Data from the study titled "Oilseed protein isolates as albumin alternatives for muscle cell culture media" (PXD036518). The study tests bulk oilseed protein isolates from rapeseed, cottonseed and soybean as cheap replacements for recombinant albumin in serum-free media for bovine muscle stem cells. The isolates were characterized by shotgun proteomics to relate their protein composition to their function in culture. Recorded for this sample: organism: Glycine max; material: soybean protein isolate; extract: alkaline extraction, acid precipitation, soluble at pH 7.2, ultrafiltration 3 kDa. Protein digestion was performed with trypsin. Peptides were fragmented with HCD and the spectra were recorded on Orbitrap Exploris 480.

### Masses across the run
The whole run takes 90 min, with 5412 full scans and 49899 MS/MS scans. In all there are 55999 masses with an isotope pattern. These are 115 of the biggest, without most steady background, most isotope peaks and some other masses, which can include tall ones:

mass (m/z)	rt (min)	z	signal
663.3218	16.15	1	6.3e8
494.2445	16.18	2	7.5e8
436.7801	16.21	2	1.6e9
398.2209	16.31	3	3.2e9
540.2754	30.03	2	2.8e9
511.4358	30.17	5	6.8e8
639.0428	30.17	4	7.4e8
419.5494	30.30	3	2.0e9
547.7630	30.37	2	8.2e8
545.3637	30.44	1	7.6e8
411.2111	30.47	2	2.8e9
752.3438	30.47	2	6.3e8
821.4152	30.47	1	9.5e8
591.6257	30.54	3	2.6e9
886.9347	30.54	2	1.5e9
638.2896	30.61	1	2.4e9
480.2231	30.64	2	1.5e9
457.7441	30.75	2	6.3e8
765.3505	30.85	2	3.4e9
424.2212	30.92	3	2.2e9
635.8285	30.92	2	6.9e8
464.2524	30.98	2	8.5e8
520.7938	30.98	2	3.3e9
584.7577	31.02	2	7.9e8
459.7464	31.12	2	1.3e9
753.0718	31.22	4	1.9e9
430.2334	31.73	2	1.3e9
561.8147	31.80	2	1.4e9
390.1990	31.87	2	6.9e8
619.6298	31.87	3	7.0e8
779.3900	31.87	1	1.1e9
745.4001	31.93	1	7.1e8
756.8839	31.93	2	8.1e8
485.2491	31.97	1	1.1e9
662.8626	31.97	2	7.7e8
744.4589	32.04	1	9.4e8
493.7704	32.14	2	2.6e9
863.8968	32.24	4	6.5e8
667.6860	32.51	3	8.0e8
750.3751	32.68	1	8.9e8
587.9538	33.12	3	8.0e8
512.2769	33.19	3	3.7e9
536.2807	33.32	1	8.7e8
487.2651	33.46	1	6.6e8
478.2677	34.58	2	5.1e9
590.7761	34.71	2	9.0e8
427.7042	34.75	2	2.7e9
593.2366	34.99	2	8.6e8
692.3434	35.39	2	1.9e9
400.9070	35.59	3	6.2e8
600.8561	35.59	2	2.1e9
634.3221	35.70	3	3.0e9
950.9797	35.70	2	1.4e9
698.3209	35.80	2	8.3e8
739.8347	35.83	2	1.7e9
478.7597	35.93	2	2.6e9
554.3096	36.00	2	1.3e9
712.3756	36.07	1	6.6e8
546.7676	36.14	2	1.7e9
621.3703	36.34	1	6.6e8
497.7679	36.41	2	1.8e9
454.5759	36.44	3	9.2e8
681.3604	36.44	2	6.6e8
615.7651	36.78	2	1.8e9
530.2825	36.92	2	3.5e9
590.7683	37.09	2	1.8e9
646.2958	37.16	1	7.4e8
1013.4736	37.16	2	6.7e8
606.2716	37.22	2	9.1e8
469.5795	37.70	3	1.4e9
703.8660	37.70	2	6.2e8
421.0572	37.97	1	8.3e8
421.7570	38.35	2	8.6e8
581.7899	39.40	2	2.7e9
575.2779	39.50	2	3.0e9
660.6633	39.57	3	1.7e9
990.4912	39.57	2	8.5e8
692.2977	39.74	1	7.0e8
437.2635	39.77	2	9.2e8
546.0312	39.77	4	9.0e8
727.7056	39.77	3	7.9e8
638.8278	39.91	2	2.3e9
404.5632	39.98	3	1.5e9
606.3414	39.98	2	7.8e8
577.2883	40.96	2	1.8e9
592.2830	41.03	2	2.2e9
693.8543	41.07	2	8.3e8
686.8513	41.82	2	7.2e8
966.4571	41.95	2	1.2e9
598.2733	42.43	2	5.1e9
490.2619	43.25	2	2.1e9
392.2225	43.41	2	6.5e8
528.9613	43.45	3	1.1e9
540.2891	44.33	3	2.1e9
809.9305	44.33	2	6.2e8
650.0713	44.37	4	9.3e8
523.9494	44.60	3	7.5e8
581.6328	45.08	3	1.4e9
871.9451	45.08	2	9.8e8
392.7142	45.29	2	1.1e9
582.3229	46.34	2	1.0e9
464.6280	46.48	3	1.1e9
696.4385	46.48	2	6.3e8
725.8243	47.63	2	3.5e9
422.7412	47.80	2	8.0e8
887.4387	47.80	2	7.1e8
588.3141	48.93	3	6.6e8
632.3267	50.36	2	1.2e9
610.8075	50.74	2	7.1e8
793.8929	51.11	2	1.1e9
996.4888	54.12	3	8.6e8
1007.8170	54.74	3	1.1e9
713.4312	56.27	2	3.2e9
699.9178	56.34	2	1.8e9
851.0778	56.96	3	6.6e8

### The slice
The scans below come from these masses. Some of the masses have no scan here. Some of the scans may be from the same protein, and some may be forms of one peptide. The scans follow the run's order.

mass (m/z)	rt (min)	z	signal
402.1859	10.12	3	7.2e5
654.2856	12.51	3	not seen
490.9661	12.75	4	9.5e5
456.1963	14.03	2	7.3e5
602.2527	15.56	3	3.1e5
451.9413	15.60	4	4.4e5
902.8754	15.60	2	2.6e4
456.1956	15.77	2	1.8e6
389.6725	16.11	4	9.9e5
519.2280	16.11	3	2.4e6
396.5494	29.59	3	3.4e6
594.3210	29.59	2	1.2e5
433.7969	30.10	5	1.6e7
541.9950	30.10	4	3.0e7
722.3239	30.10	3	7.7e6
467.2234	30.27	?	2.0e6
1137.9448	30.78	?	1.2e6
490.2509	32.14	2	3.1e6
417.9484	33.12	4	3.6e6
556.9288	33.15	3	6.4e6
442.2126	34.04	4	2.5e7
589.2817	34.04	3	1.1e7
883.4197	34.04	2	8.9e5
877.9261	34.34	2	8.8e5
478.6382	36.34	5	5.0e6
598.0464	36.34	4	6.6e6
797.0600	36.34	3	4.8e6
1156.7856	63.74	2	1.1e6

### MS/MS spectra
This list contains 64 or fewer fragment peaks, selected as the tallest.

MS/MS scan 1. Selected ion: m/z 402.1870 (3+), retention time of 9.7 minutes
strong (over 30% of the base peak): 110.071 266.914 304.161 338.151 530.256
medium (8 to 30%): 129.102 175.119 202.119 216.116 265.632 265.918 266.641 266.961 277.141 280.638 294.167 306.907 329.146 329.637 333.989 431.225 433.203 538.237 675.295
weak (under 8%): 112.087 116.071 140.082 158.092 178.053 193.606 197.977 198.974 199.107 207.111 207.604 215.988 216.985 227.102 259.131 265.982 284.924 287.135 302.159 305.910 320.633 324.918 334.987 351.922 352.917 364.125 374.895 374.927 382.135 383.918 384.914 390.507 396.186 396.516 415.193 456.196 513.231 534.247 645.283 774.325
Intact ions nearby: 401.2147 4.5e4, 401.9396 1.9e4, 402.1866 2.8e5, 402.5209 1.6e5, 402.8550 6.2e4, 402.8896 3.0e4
Fragment ions: imm. H (110.071), imm. R-NH3 (112.087), y1-NH3 (158.092), y1 (175.119), int PE-CO (199.107), b3-H2O++ (207.111), b3-NH3++ (207.604), b3++ (216.116), int PE (227.102), y4++ (265.632), b2-NH3 (277.141), b4++ (280.638), y2-NH3 (287.135), b2 (294.167), y2 (304.161), b5-H2O++ (329.146), b5-NH3++ (329.637), b5++ (338.151), int HED-H2O (364.125), int HED (382.135), p-H2O+++ (396.186), y3-H2O (415.193), b3 (431.225), y3 (433.203), y7++ (456.196), y4-NH3 (513.231), y4 (530.256), y8++ (534.247), int RHED (538.237), y5 (645.283), b5 (675.295), y6 (774.325)
First choice: HRHEDPEER 99%

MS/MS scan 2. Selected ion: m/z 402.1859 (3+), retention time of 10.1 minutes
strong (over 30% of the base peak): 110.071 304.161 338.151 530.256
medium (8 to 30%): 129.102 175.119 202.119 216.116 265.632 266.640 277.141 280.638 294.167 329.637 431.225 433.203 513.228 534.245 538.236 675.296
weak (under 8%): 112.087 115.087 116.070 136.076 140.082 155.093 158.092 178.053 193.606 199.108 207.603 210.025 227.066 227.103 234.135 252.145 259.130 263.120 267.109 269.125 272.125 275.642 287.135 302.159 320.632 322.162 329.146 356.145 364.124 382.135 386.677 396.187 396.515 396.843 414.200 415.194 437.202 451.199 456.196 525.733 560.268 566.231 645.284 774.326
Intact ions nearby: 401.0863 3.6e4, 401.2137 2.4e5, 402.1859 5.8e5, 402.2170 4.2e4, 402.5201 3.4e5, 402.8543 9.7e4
The same precursor as scan 1 and at about the same time. Recurring here: that scan's y2, y3, y4, y4++, y5, y6, y7++ and y8++.
Fragment ions: imm. H (110.071), imm. R-NH3 (112.087), y1-NH3 (158.092), y1 (175.119), int PE-CO (199.108), b3-NH3++ (207.603), b3++ (216.116), int PE (227.103), y4++ (265.632), int HE (267.109), b4-NH3++ (272.125), b2-NH3 (277.141), b4++ (280.638), y2-NH3 (287.135), b2 (294.167), y2 (304.161), b5-H2O++ (329.146), b5-NH3++ (329.637), b5++ (338.151), int PEE (356.145), int HED-H2O (364.124), int HED (382.135), b6++ (386.677), p-H2O+++ (396.187), p-NH3+++ (396.515), b3-NH3 (414.200), y3-H2O (415.194), b3 (431.225), y3 (433.203), b7++ (451.199), y7++ (456.196), y4-NH3 (513.228), y8-NH3++ (525.733), y4 (530.256), y8++ (534.245), int RHED (538.236), b4 (560.268), y5 (645.284), b5 (675.296), y6 (774.326)
First choice: HRHEDPEER 99%

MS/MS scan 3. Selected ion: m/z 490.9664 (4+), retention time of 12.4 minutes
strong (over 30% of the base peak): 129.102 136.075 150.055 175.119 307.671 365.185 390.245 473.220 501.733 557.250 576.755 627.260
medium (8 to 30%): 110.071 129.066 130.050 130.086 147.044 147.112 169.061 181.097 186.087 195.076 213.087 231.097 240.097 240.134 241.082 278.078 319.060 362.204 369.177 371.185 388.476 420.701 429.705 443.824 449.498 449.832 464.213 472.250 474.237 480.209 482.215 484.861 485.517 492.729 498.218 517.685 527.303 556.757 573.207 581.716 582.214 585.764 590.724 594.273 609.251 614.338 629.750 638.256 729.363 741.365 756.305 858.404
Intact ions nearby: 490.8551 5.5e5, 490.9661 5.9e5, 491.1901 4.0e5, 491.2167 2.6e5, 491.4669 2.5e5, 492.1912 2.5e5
Fragment ions: imm. H (110.071), y1 (175.119), int GQ (186.087), a2 (231.097), b2-H2O (241.082), y5++ (307.671), y6++ (365.185), b3-H2O (369.177), y3 (390.245), y7-H2O++ (420.701), y7++ (429.705), y8-H2O++ (464.213), y8++ (473.220), y9-H2O++ (492.729), b4-H2O (498.218), y9++ (501.733), y4 (527.303), y10-H2O++ (556.757), y10-NH3++ (557.250), y11-NH3++ (585.764), y11++ (594.273), y5 (614.338), b5-H2O (627.260), y6 (729.363), b6-H2O (756.305), y7 (858.404)
First choice: EEKEEEGQGSEDSHSKR 99%

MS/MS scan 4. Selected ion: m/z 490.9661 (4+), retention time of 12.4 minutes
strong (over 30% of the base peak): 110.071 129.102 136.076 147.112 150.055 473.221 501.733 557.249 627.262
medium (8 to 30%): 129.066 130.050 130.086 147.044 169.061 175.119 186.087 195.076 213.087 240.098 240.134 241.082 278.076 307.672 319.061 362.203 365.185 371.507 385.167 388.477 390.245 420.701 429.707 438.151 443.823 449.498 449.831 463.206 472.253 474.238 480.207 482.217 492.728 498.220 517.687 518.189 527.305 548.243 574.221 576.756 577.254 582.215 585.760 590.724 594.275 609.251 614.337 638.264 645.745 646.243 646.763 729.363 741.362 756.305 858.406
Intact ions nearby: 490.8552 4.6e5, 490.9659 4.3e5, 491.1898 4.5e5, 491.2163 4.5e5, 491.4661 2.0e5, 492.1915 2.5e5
The same precursor as scan 3 and at about the same time. The peaks in common include scan 3's y5++, y6, y6++, y7, y7++, y8++, y9++ and y11++.
Fragment ions: imm. H (110.071), y1 (175.119), int GQ (186.087), b2-H2O (241.082), y5++ (307.672), y6++ (365.185), y3 (390.245), y7-H2O++ (420.701), y7++ (429.707), y8++ (473.221), y9-H2O++ (492.728), b4-H2O (498.220), y9++ (501.733), y4 (527.305), y10-NH3++ (557.249), y11-NH3++ (585.760), y11++ (594.275), y5 (614.337), b5-H2O (627.262), y6 (729.363), b6-H2O (756.305), y7 (858.406)
First choice: EEKEEEGQGSEDSHSKR 99%

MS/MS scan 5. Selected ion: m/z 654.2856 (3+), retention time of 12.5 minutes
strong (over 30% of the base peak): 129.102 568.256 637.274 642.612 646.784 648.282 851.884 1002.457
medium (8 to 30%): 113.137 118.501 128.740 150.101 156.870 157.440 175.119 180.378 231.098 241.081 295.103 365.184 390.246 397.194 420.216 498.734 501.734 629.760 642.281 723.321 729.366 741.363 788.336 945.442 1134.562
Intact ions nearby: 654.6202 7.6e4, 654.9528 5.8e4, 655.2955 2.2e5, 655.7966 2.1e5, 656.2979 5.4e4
The same neutral mass as scan 4, at another charge and at about the same time. Recurring here: that scan's y1, y3, y6, y6++ and y9++.
Fragment ions: y1 (175.119), a2 (231.098), b2-H2O (241.081), y6++ (365.184), y3 (390.246), y9++ (501.734), y15+++ (568.256), p-H2O+++ (648.282), y13++ (723.321), y6 (729.366), y15++ (851.884), y8 (945.442), y9 (1002.457)
First choice: EEKEEEGQGSEDSHSKR 90%

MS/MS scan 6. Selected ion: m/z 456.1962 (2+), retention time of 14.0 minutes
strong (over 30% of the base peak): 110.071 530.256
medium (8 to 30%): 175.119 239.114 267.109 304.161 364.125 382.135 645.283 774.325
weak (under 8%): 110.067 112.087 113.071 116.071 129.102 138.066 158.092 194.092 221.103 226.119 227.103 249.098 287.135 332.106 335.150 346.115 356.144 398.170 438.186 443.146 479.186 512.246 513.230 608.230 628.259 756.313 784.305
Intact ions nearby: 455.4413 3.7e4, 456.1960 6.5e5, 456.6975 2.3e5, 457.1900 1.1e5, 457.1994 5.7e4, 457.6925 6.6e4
Relative to scan 2, the neutral mass is about 293.16 Da lighter. The peaks in common include scan 2's y1, y2, y4, y5 and y6. Shifted by that mass: that scan's b4 to 267.109 (b2 here), b5 to 382.135 (b3 here).
Fragment ions: imm. H (110.071), imm. R-NH3 (112.087), y1-NH3 (158.092), y1 (175.119), int PE (227.103), a2 (239.114), b2-H2O (249.098), b2 (267.109), y2-NH3 (287.135), y2 (304.161), int PEE (356.144), b3-H2O (364.125), b3 (382.135), b4 (479.186), y4-H2O (512.246), y4-NH3 (513.230), y4 (530.256), b5 (608.230), y5-NH3 (628.259), y5 (645.283), y6-H2O (756.313), y6 (774.325)
First choice: HEDPEER 99%

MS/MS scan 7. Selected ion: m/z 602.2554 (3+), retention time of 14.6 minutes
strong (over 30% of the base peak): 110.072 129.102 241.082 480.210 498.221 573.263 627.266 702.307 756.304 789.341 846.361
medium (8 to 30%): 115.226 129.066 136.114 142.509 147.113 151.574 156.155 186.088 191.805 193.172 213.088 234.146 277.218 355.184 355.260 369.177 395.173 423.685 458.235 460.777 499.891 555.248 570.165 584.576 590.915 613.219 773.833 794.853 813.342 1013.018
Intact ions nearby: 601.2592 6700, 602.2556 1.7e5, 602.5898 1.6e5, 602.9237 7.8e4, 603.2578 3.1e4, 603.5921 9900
Compared with scan 5, the neutral mass is about 156.09 Da lighter. Moved by the same mass, divided by the ion's charge: scan 5's y6 to 573.263 (y5 here), y8 to 789.341 (y7 here), y9 to 846.361 (y8 here), y9++ to 423.685 (y8++ here), y15++ to 773.833 (y14++ here).
Fragment ions: imm. H (110.072), y1-H2O (129.102), y1 (147.113), int GQ (186.088), y2 (234.146), b2-H2O (241.082), b3-H2O (369.177), y7++ (395.173), y8++ (423.685), y4 (458.235), b4-H2O (498.221), y5-H2O (555.248), y5 (573.263), b5-H2O (627.266), y6 (702.307), b6-H2O (756.304), y14++ (773.833), y7 (789.341), y8 (846.361)
First choice: EEKEEEGQGSEDSHSK 99%

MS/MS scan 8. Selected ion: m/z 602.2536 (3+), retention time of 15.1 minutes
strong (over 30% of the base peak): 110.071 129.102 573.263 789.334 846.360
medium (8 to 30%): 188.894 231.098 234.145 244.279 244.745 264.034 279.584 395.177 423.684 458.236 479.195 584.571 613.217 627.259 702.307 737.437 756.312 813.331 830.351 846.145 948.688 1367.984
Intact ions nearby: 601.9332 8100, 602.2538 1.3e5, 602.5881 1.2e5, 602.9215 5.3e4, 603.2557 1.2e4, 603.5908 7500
Same precursor as scan 7 and at about the same time. Shared peaks include scan 7's y2, y4, y5, y6, y7, y7++, y8 and y8++.
Fragment ions: imm. H (110.071), y1-H2O (129.102), a2 (231.098), y2 (234.145), y7++ (395.177), y8++ (423.684), y4 (458.236), y9-NH3++ (479.195), y5 (573.263), b5-H2O (627.259), y6 (702.307), b6-H2O (756.312), y7 (789.334), b7-H2O (813.331), y8 (846.360)
First choice: EEKEEEGQGSEDSHSK 90%

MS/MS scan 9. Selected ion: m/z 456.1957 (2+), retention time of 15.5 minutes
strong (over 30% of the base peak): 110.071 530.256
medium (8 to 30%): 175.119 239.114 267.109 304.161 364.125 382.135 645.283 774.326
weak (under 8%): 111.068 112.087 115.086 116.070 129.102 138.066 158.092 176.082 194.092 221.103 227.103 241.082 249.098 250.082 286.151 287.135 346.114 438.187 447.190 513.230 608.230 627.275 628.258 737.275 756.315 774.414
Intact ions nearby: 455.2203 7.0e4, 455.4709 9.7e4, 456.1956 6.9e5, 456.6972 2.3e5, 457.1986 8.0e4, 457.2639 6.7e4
The same precursor as scan 6, but 2 min later. The peaks in common include scan 6's b2, b3, b5, y1, y2, y4, y5 and y6.
Fragment ions: imm. H (110.071), imm. R-NH3 (112.087), y1-NH3 (158.092), y1 (175.119), int PE (227.103), a2 (239.114), b2-H2O (249.098), b2 (267.109), y2-H2O (286.151), y2-NH3 (287.135), y2 (304.161), b3-H2O (364.125), b3 (382.135), p-H2O++ (447.190), y4-NH3 (513.230), y4 (530.256), b5 (608.230), y5-H2O (627.275), y5-NH3 (628.258), y5 (645.283), b6 (737.275), y6-H2O (756.315), y6 (774.326)
First choice: HEDPEER 99%

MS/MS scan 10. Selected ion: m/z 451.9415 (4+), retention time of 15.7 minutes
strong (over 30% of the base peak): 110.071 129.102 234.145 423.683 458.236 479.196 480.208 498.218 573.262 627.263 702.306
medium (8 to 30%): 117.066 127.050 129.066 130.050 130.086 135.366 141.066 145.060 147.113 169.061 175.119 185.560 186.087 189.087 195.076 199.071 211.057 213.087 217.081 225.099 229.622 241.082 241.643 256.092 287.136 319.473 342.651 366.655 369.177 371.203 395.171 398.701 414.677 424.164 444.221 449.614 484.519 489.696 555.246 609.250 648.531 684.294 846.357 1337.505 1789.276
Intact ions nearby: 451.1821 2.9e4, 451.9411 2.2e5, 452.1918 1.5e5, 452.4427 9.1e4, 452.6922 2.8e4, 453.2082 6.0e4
Same neutral mass as scan 8, in a different charge state. Shared peaks include scan 8's y2, y4, y5, y6, y7++, y8 and y8++.
Fragment ions: imm. H (110.071), int GS-CO (117.066), int GS-H2O (127.050), y1-H2O (129.102), y1-NH3 (130.086), int GS (145.060), y1 (147.113), int GQ (186.087), int SE-CO (189.087), int SE-H2O (199.071), int SE (217.081), int SH (225.099), y4++ (229.622), y2 (234.145), b2-H2O (241.082), y5++ (287.136), y6-H2O++ (342.651), b3-H2O (369.177), y3 (371.203), y7++ (395.171), y8-H2O++ (414.677), y8++ (423.683), y4 (458.236), y9-NH3++ (479.196), b4-H2O (498.218), y5 (573.262), b5-H2O (627.263), y6-H2O (684.294), y6 (702.306), y8 (846.357)
First choice: EEKEEEGQGSEDSHSK 99%

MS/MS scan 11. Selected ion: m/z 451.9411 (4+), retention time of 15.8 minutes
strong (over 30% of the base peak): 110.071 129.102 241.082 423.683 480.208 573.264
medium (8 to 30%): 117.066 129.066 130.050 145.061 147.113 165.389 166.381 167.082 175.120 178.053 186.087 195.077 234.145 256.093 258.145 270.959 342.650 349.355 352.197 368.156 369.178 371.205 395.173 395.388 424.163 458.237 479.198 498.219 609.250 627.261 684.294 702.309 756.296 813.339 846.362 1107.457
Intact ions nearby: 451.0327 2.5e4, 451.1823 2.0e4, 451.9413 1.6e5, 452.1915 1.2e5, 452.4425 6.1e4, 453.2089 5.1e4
Same precursor as scan 10 and at about the same time. Shared peaks include scan 10's y2, y3, y4, y5, y6, y7++, y8 and y8++.
Fragment ions: imm. H (110.071), int GS-CO (117.066), y1-H2O (129.102), int GS (145.061), y1 (147.113), int GQ (186.087), y2 (234.145), b2-H2O (241.082), int EK (258.145), y6-H2O++ (342.650), b3-H2O (369.178), y3 (371.205), y7++ (395.173), y8++ (423.683), y4 (458.237), y9-NH3++ (479.198), b8++ (480.208), b4-H2O (498.219), y5 (573.264), b5-H2O (627.261), y6-H2O (684.294), y6 (702.309), b6-H2O (756.296), y8 (846.362)
First choice: EEKEEEGQGSEDSHSK 99%

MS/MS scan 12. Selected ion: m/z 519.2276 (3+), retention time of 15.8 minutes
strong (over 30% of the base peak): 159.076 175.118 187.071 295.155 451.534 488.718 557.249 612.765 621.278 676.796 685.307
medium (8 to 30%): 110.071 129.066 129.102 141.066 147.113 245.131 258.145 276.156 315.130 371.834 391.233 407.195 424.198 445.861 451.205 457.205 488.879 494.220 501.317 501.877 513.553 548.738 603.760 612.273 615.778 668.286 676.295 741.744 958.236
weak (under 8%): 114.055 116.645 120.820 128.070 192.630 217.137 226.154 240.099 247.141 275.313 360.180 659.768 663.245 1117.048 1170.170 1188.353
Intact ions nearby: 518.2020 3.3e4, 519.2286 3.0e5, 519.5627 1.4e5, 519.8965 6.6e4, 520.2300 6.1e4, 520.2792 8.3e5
Fragment ions: imm. H (110.071), a2 (159.076), y1 (175.118), b2 (187.071), y4++ (295.155), b3 (315.130), y6++ (424.198), y10+++ (457.205), y7++ (488.718), p-NH3+++ (513.553), y8-NH3++ (548.738), y8++ (557.249), y9-H2O++ (612.273), y9-NH3++ (612.765), y9++ (621.278), y10-H2O++ (676.295), y10-NH3++ (676.796), y10++ (685.307)
First choice: GEQQHEEEERER 99%

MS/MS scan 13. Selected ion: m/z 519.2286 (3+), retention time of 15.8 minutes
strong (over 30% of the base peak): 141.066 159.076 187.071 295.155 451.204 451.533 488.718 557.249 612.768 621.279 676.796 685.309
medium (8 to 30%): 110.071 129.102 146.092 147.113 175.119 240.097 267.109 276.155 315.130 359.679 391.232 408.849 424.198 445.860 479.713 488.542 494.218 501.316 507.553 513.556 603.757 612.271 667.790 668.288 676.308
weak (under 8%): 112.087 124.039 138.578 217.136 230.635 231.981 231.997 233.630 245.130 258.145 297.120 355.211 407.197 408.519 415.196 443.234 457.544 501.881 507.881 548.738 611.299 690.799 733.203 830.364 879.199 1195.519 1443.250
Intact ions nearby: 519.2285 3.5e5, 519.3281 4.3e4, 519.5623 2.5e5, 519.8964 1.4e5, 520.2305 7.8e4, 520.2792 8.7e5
Same precursor as scan 12 and at about the same time. Recurring here: scan 12's b3, y1, y4++, y6++, y7++, y8++, y9++ and y10++.
Fragment ions: imm. H (110.071), imm. R-NH3 (112.087), a2 (159.076), y1 (175.119), b2 (187.071), y3++ (230.635), int HE (267.109), y4++ (295.155), b3-H2O (297.120), b3 (315.130), y5++ (359.679), y6-H2O++ (415.196), y6++ (424.198), y3-NH3 (443.234), y7-H2O++ (479.713), y7++ (488.718), p-NH3+++ (513.556), y8-NH3++ (548.738), y8++ (557.249), y9-H2O++ (612.271), y9-NH3++ (612.768), y9++ (621.279), y10-H2O++ (676.308), y10-NH3++ (676.796), y10++ (685.309), y6-NH3 (830.364)
First choice: GEQQHEEEERER 99%

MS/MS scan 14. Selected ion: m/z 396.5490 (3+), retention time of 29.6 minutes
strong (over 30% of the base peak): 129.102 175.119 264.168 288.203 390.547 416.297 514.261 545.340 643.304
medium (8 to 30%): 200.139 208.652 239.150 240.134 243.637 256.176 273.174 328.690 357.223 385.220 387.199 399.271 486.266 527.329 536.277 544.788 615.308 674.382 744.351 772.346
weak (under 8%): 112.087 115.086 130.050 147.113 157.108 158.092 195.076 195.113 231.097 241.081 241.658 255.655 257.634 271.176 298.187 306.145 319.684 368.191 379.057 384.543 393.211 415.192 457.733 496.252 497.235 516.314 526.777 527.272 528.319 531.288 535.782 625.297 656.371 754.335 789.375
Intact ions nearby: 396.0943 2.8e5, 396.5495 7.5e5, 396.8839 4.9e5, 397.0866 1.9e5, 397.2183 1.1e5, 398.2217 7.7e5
Fragment ions: imm. R-NH3 (112.087), y1-H2O (157.108), y1-NH3 (158.092), y1 (175.119), y3-NH3++ (200.139), y3++ (208.652), b2-NH3 (239.150), b2 (256.176), b4++ (257.634), y4-H2O++ (264.168), y2-NH3 (271.176), y4++ (273.174), y2 (288.203), y5-H2O++ (328.690), a3 (357.223), b3-NH3 (368.191), b3 (385.220), p-H2O+++ (390.547), y6-H2O++ (393.211), y3-NH3 (399.271), int REE (415.192), y3 (416.297), y7-H2O++ (457.733), a4 (486.266), b4-H2O (496.252), b4-NH3 (497.235), b4 (514.261), y4-H2O (527.329), y4-NH3 (528.319), y8-H2O++ (535.782), y8-NH3++ (536.277), y8++ (544.788), y4 (545.340), a5 (615.308), b5-H2O (625.297), b5 (643.304), y5-H2O (656.371), y5 (674.382), a6 (744.351), b6-H2O (754.335), b6 (772.346)
First choice: VREEEEKLR 99%

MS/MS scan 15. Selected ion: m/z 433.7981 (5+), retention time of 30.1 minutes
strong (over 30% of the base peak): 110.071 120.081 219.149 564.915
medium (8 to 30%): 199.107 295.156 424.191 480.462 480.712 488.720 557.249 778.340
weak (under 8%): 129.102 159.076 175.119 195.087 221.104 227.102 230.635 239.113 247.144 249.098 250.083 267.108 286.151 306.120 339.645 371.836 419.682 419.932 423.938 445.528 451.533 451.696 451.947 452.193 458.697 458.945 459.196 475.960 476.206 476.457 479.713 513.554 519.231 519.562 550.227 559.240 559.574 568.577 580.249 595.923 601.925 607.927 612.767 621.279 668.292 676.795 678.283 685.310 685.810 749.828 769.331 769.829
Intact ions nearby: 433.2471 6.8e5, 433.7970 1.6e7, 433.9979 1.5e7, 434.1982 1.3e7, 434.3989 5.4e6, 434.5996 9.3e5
Relative to scan 13, this peptide measures about 609.29 Da heavier. The peaks in common include scan 13's y1, y3++, y4++, y7++, y8++, y9++ and y10++.
Fragment ions: imm. H (110.071), imm. F (120.081), y1 (175.119), int HG (195.087), int PE-CO (199.107), a2 (219.149), int PE (227.102), y3++ (230.635), int EH-CO (239.113), b2 (247.144), int EH-H2O (249.098), int EH (267.108), y2-H2O (286.151), y4++ (295.156), y8+++ (371.836), y7-H2O++ (479.713), y7++ (488.720), y12+++ (519.231), y12+++ 13C (519.562), int PEHGE (550.227), y8++ (557.249), y13+++ (564.915), y14+++ (607.927), y9-NH3++ (612.767), y9++ (621.279), y10-NH3++ (676.795), int PEHGEQ (678.283), y10++ (685.310), y10++ 13C (685.810), y11++ (749.828), y12-H2O++ (769.331), y12-NH3++ (769.829), y12++ (778.340)
First choice: FVPEHGEQQHEEEERER 99%

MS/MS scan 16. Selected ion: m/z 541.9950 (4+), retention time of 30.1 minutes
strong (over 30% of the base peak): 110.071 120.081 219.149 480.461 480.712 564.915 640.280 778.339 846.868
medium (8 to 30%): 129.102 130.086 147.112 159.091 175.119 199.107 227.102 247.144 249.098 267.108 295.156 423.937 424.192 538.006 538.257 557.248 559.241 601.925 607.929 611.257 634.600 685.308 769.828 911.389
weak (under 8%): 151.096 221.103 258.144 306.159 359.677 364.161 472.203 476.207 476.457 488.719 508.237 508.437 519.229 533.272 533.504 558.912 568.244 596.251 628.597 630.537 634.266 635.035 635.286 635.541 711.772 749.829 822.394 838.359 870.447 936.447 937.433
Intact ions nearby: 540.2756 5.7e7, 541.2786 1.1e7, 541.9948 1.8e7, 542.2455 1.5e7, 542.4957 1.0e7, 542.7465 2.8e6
The same neutral mass as scan 15, at another charge and at about the same time. Recurring here: scan 15's y7++, y8++, y10++, y11++, y12++, y12+++, y13+++ and y14+++.
Fragment ions: imm. H (110.071), imm. F (120.081), y1 (175.119), int PE-CO (199.107), a2 (219.149), int PE (227.102), b2 (247.144), int EH-H2O (249.098), int EH (267.108), y4++ (295.156), y5++ (359.677), int PEH (364.161), y15++++ (480.461), y15++++ 13C (480.712), y7++ (488.719), y12+++ (519.229), y8++ (557.248), y13+++ (564.915), y14+++ (607.929), y15+++ (640.280), y10++ (685.308), y11++ (749.829), y12-NH3++ (769.828), y12++ (778.339), y13-NH3++ (838.359), y13++ (846.868), y14++ (911.389)
First choice: FVPEHGEQQHEEEERER 99%

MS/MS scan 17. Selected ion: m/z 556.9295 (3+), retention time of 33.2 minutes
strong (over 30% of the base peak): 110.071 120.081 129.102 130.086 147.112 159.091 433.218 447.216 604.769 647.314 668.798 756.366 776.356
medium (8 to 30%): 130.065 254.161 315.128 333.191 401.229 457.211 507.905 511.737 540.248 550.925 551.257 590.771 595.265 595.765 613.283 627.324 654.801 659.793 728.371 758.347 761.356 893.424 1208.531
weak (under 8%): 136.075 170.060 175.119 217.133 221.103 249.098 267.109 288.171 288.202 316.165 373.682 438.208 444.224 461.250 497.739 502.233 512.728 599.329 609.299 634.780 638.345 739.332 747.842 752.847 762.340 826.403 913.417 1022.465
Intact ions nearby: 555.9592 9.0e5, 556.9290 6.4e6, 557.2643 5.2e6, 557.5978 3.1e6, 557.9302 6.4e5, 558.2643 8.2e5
Fragment ions: imm. H (110.071), imm. F (120.081), y1-H2O (129.102), y1-NH3 (130.086), y1 (147.112), imm. W (159.091), a2 (217.133), int EH-H2O (249.098), int PR (254.161), int EH (267.109), int GEQ (315.128), y2-NH3 (316.165), y2 (333.191), b3 (401.229), b7-H2O++ (438.208), y3-NH3 (444.224), b7++ (447.216), y7++ (457.211), y3 (461.250), y12+++ (507.905), b8++ (511.737), y8-H2O++ (512.728), b9++ (540.248), p-H2O+++ (550.925), p-NH3+++ (551.257), b10-H2O++ (595.765), a5 (599.329), b10++ (604.769), int PRPEE (609.299), b5 (627.324), y10++ (634.780), y5 (647.314), b11-H2O++ (659.793), b11++ (668.798), a6 (728.371), b6 (756.366), y6-H2O (758.347), y12++ (761.356), y6 (776.356), b7 (893.424), y7 (913.417), b8 (1022.465), b10 (1208.531)
First choice: FPRPEEHEGEQWK 99%

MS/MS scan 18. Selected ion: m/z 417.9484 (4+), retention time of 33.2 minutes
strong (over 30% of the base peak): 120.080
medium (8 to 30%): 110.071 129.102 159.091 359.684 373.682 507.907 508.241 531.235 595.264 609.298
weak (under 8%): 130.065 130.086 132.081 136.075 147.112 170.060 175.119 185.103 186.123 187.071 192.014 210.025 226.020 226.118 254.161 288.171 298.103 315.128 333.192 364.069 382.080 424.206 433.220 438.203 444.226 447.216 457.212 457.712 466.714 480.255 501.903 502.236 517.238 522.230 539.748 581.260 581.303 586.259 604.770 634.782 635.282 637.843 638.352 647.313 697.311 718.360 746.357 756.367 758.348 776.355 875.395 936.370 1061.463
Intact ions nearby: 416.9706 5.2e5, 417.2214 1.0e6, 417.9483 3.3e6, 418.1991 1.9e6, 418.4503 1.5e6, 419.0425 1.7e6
Same neutral mass as scan 17, in a different charge state and at about the same time. Recurring here: that scan's b10++, y1, y2, y5, y6, y7++, y10++ and y12+++.
Fragment ions: imm. H (110.071), imm. F (120.080), y1-H2O (129.102), y1-NH3 (130.086), y1 (147.112), imm. W (159.091), int EG (187.071), int PR (254.161), int GEQ (315.128), y2 (333.192), y3-NH3 (444.226), b7++ (447.216), y7++ (457.212), y7++ 13C (457.712), int PRPE (480.255), y12+++ (507.907), y12+++ 13C (508.241), y9++ (586.259), b10++ (604.770), int PRPEE (609.298), y10++ (634.782), y10++ 13C (635.282), y5 (647.313), int PRPEEH (746.357), b6 (756.367), y6-H2O (758.348), y6 (776.355)
First choice: FPRPEEHEGEQWK 99%

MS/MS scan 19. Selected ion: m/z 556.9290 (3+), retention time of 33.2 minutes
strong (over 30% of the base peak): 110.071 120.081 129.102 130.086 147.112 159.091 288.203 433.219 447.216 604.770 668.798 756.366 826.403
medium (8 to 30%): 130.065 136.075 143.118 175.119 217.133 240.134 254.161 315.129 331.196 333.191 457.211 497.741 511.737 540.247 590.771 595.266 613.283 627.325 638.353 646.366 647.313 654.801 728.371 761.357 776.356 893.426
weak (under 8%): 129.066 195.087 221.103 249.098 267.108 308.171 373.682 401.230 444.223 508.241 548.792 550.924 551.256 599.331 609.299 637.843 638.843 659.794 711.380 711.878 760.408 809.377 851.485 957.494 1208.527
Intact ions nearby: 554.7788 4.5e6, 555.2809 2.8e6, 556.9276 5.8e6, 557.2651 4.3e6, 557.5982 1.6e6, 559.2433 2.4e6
The same neutral mass as scan 18, at another charge and at about the same time. Shared peaks include that scan's b6, b7++, b10++, y1, y2, y5, y6 and y7++.
Fragment ions: imm. H (110.071), imm. F (120.081), y1-H2O (129.102), y1-NH3 (130.086), y1 (147.112), imm. W (159.091), a2 (217.133), int EH-H2O (249.098), int PR (254.161), int EH (267.108), int GEQ (315.129), y2 (333.191), b3 (401.230), y3-NH3 (444.223), b7++ (447.216), y7++ (457.211), b8++ (511.737), b9++ (540.247), p-H2O+++ (550.924), p-NH3+++ (551.256), a5 (599.331), b10++ (604.770), int PRPEE (609.299), b5 (627.325), y5 (647.313), b11-H2O++ (659.794), b11++ (668.798), a6 (728.371), b6 (756.366), y12++ (761.357), y6 (776.356), b7 (893.426), b10 (1208.527)
First choice: FPRPEEHEGEQWK 99%

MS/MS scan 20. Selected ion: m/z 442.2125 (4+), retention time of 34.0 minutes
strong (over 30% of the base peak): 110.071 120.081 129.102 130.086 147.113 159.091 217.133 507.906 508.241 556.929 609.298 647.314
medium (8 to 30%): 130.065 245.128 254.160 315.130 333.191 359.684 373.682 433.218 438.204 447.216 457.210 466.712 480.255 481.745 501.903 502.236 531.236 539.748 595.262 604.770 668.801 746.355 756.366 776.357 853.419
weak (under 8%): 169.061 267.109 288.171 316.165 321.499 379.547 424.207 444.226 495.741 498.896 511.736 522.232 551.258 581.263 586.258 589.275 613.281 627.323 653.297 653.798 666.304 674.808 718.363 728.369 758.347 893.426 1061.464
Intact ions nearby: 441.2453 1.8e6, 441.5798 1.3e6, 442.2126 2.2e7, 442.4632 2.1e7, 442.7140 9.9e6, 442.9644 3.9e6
Compared with scan 17, the neutral mass is about 97.05 Da heavier. Shared peaks include that scan's y1, y2, y5, y6, y7++ and y12+++. Shifted by that mass, divided by the ion's charge: scan 17's b6 to 853.419 (b7 here), b7++ to 495.741 (b8++ here), b10++ to 653.297 (b11++ here).
Fragment ions: imm. H (110.071), imm. F (120.081), y1-H2O (129.102), y1-NH3 (130.086), y1 (147.113), imm. W (159.091), a2 (217.133), b2 (245.128), int PR (254.160), int EH (267.109), int GEQ (315.130), y2-NH3 (316.165), y2 (333.191), y3-NH3 (444.226), y7++ (457.210), int PRPE (480.255), b8++ (495.741), y12+++ (507.906), y12+++ 13C (508.241), b9-H2O++ (551.258), y13+++ (556.929), y9++ (586.258), int PRPEE (609.298), y5 (647.314), b11++ (653.297), b11++ 13C (653.798), int PRPEEH (746.355), y6-H2O (758.347), y6 (776.357), b7 (853.419)
First choice: PFPRPEEHEGEQWK 99%

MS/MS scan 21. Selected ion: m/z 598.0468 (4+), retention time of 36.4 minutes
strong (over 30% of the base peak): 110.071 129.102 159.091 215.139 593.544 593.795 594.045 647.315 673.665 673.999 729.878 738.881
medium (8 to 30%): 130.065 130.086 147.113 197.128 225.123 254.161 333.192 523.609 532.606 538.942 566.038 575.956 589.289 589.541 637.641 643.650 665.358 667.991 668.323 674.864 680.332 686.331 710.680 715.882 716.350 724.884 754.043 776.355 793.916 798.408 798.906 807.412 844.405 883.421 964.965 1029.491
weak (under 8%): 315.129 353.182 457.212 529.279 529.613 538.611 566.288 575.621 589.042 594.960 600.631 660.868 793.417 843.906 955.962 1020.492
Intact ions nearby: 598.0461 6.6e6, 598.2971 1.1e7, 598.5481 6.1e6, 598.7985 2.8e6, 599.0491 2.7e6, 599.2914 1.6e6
Relative to scan 20, the neutral mass is about 623.34 Da heavier. Shared peaks include that scan's y1, y2, y5, y6 and y7++. Shifted by that mass, divided by the ion's charge: scan 20's b8++ to 807.412 (b13++ here), b11++ to 964.965 (b16++ here).
Fragment ions: imm. H (110.071), y1-H2O (129.102), y1-NH3 (130.086), y1 (147.113), imm. W (159.091), a2 (215.139), b2-H2O (225.123), int PR (254.161), int GEQ (315.129), y2 (333.192), b3-H2O (353.182), y7++ (457.212), b13+++ (538.611), b13+++ 13C (538.942), p-H2O++++ (593.544), p-NH3++++ (593.795), p-NH3++++ 13C (594.045), b15+++ (600.631), b16+++ (643.650), y5 (647.315), b11-H2O++ (665.358), y16+++ (673.665), y16+++ 13C (673.999), b17+++ (686.331), y17+++ (716.350), b12-H2O++ (729.878), b12++ (738.881), y18+++ (754.043), y6 (776.355), b13-H2O++ (798.408), b13-NH3++ (798.906), b13++ (807.412), y14++ (883.421), b16-H2O++ (955.962), b16++ (964.965), b17-NH3++ (1020.492)
First choice: ELQPRPFPRPEEHEGEQWK 99%

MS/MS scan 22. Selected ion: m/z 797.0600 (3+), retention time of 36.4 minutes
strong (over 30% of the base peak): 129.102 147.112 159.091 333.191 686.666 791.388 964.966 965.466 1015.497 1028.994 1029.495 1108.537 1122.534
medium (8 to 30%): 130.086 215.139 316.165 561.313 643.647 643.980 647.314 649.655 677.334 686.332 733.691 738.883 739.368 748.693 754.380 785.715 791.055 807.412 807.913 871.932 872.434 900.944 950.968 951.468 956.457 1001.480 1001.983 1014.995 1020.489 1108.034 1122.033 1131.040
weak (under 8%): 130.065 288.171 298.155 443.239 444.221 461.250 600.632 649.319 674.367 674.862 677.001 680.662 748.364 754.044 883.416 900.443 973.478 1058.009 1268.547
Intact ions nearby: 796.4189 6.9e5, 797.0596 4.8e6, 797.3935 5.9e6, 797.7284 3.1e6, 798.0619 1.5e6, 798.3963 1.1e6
The same neutral mass as scan 21, at another charge and at about the same time. The peaks in common include that scan's b12++, b13++, b16++, y1, y2, y5, y14++ and y18+++.
Fragment ions: y1-H2O (129.102), y1-NH3 (130.086), y1 (147.112), imm. W (159.091), a2 (215.139), y2-NH3 (316.165), y2 (333.191), y3-H2O (443.239), y3-NH3 (444.221), y3 (461.250), b9++ (561.313), y5 (647.314), b11++ (674.367), b11++ 13C (674.862), b12++ (738.883), y18+++ (754.044), y18+++ 13C (754.380), p-H2O+++ (791.055), p-NH3+++ (791.388), b13++ (807.412), b13++ 13C (807.913), b14++ (871.932), b14++ 13C (872.434), y14++ (883.416), b15++ (900.443), b15++ 13C (900.944), b16-NH3++ (956.457), b16++ (964.966), b16++ 13C (965.466), y16-NH3++ (1001.480), y16-NH3++ 13C (1001.983), b17-NH3++ (1020.489), b17++ (1028.994), b17++ 13C (1029.495), b18++ (1122.033), b18++ 13C (1122.534), y10 (1268.547)
First choice: ELQPRPFPRPEEHEGEQWK 99%

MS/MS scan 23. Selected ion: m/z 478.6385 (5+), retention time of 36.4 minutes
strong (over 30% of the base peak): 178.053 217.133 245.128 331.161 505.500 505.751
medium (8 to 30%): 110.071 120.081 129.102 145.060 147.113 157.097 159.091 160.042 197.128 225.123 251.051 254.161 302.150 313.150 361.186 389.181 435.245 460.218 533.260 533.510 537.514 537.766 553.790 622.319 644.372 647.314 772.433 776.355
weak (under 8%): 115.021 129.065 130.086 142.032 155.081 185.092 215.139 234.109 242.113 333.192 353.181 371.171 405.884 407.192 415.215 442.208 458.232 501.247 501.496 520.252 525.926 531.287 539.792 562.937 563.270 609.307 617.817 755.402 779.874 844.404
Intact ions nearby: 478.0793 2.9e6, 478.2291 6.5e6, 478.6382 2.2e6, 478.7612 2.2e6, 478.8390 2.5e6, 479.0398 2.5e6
Same neutral mass as scan 21, at another charge and at about the same time. The peaks in common include scan 21's y1, y2, y5 and y6.
Fragment ions: imm. H (110.071), imm. F (120.081), y1-H2O (129.102), y1-NH3 (130.086), y1 (147.113), imm. W (159.091), a2 (215.139), b2-H2O (225.123), y2 (333.192), b3-H2O (353.181), y5 (647.314), y6 (776.355)
First choice: ELQPRPFPRPEEHEGEQWK 60%
Probable co-eluting peptide: SPQLENLR/2 at m/z 478.76, with b2 (185.092), b3 (313.150), y4 (531.287), y5 (644.372), y6 (772.433)

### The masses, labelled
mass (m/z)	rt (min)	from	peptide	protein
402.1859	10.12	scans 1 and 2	HRHEDPEER	Cupin type-1 domain-containing protein (A0A0R0HYM3)
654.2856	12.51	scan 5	EEKEEEGQGSEDSHSKR	Cupin type-1 domain-containing protein (A0A0R0HYM3)
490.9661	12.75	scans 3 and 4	EEKEEEGQGSEDSHSKR	Cupin type-1 domain-containing protein (A0A0R0HYM3)
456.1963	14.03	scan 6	HEDPEER	Cupin type-1 domain-containing protein (A0A0R0HYM3)
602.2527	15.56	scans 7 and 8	EEKEEEGQGSEDSHSK	Cupin type-1 domain-containing protein (A0A0R0HYM3)
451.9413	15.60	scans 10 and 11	EEKEEEGQGSEDSHSK	Cupin type-1 domain-containing protein (A0A0R0HYM3)
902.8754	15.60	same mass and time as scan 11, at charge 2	EEKEEEGQGSEDSHSK	Cupin type-1 domain-containing protein (A0A0R0HYM3)
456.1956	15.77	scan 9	HEDPEER	Cupin type-1 domain-containing protein (A0A0R0HYM3)
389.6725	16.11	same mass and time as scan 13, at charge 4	GEQQHEEEERER	Cupin type-1 domain-containing protein (A0A0R0HYM3)
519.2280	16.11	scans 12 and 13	GEQQHEEEERER	Cupin type-1 domain-containing protein (A0A0R0HYM3)
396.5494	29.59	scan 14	VREEEEKLR	Cupin type-1 domain-containing protein (A0A0R0HYM3)
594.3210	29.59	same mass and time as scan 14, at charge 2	VREEEEKLR	Cupin type-1 domain-containing protein (A0A0R0HYM3)
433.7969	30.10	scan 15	FVPEHGEQQHEEEERER	Cupin type-1 domain-containing protein (A0A0R0HYM3)
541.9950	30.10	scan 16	FVPEHGEQQHEEEERER	Cupin type-1 domain-containing protein (A0A0R0HYM3)
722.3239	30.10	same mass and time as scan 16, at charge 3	FVPEHGEQQHEEEERER	Cupin type-1 domain-containing protein (A0A0R0HYM3)
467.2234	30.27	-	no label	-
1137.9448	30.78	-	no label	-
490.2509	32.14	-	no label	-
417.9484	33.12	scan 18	FPRPEEHEGEQWK	Cupin type-1 domain-containing protein (A0A0R0HYM3)
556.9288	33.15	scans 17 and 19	FPRPEEHEGEQWK	Cupin type-1 domain-containing protein (A0A0R0HYM3)
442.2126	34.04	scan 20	PFPRPEEHEGEQWK	Cupin type-1 domain-containing protein (A0A0R0HYM3)
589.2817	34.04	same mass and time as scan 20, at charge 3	PFPRPEEHEGEQWK	Cupin type-1 domain-containing protein (A0A0R0HYM3)
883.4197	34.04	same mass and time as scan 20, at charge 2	PFPRPEEHEGEQWK	Cupin type-1 domain-containing protein (A0A0R0HYM3)
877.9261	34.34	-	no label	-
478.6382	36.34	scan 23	ELQPRPFPRPEEHEGEQWK (uncertain)	Cupin type-1 domain-containing protein (A0A0R0HYM3), if the peptide is right
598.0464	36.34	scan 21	ELQPRPFPRPEEHEGEQWK	Cupin type-1 domain-containing protein (A0A0R0HYM3)
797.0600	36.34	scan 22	ELQPRPFPRPEEHEGEQWK	Cupin type-1 domain-containing protein (A0A0R0HYM3)
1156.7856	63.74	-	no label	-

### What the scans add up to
- Scans 1, 2, 3, 4, 5, 6, 7, 8, 9, 10, 11, 12, 13, 14, 15, 16, 17, 18, 19, 20, 21 and 22: 10 peptides of Cupin type-1 domain-containing protein (GLYMA_10G246500, A0A0R0HYM3). These scans cover residues 57-73, 106-124, 127-135, 155-163 and 172-188 of its 596 residues. Scan 23 may belong here too.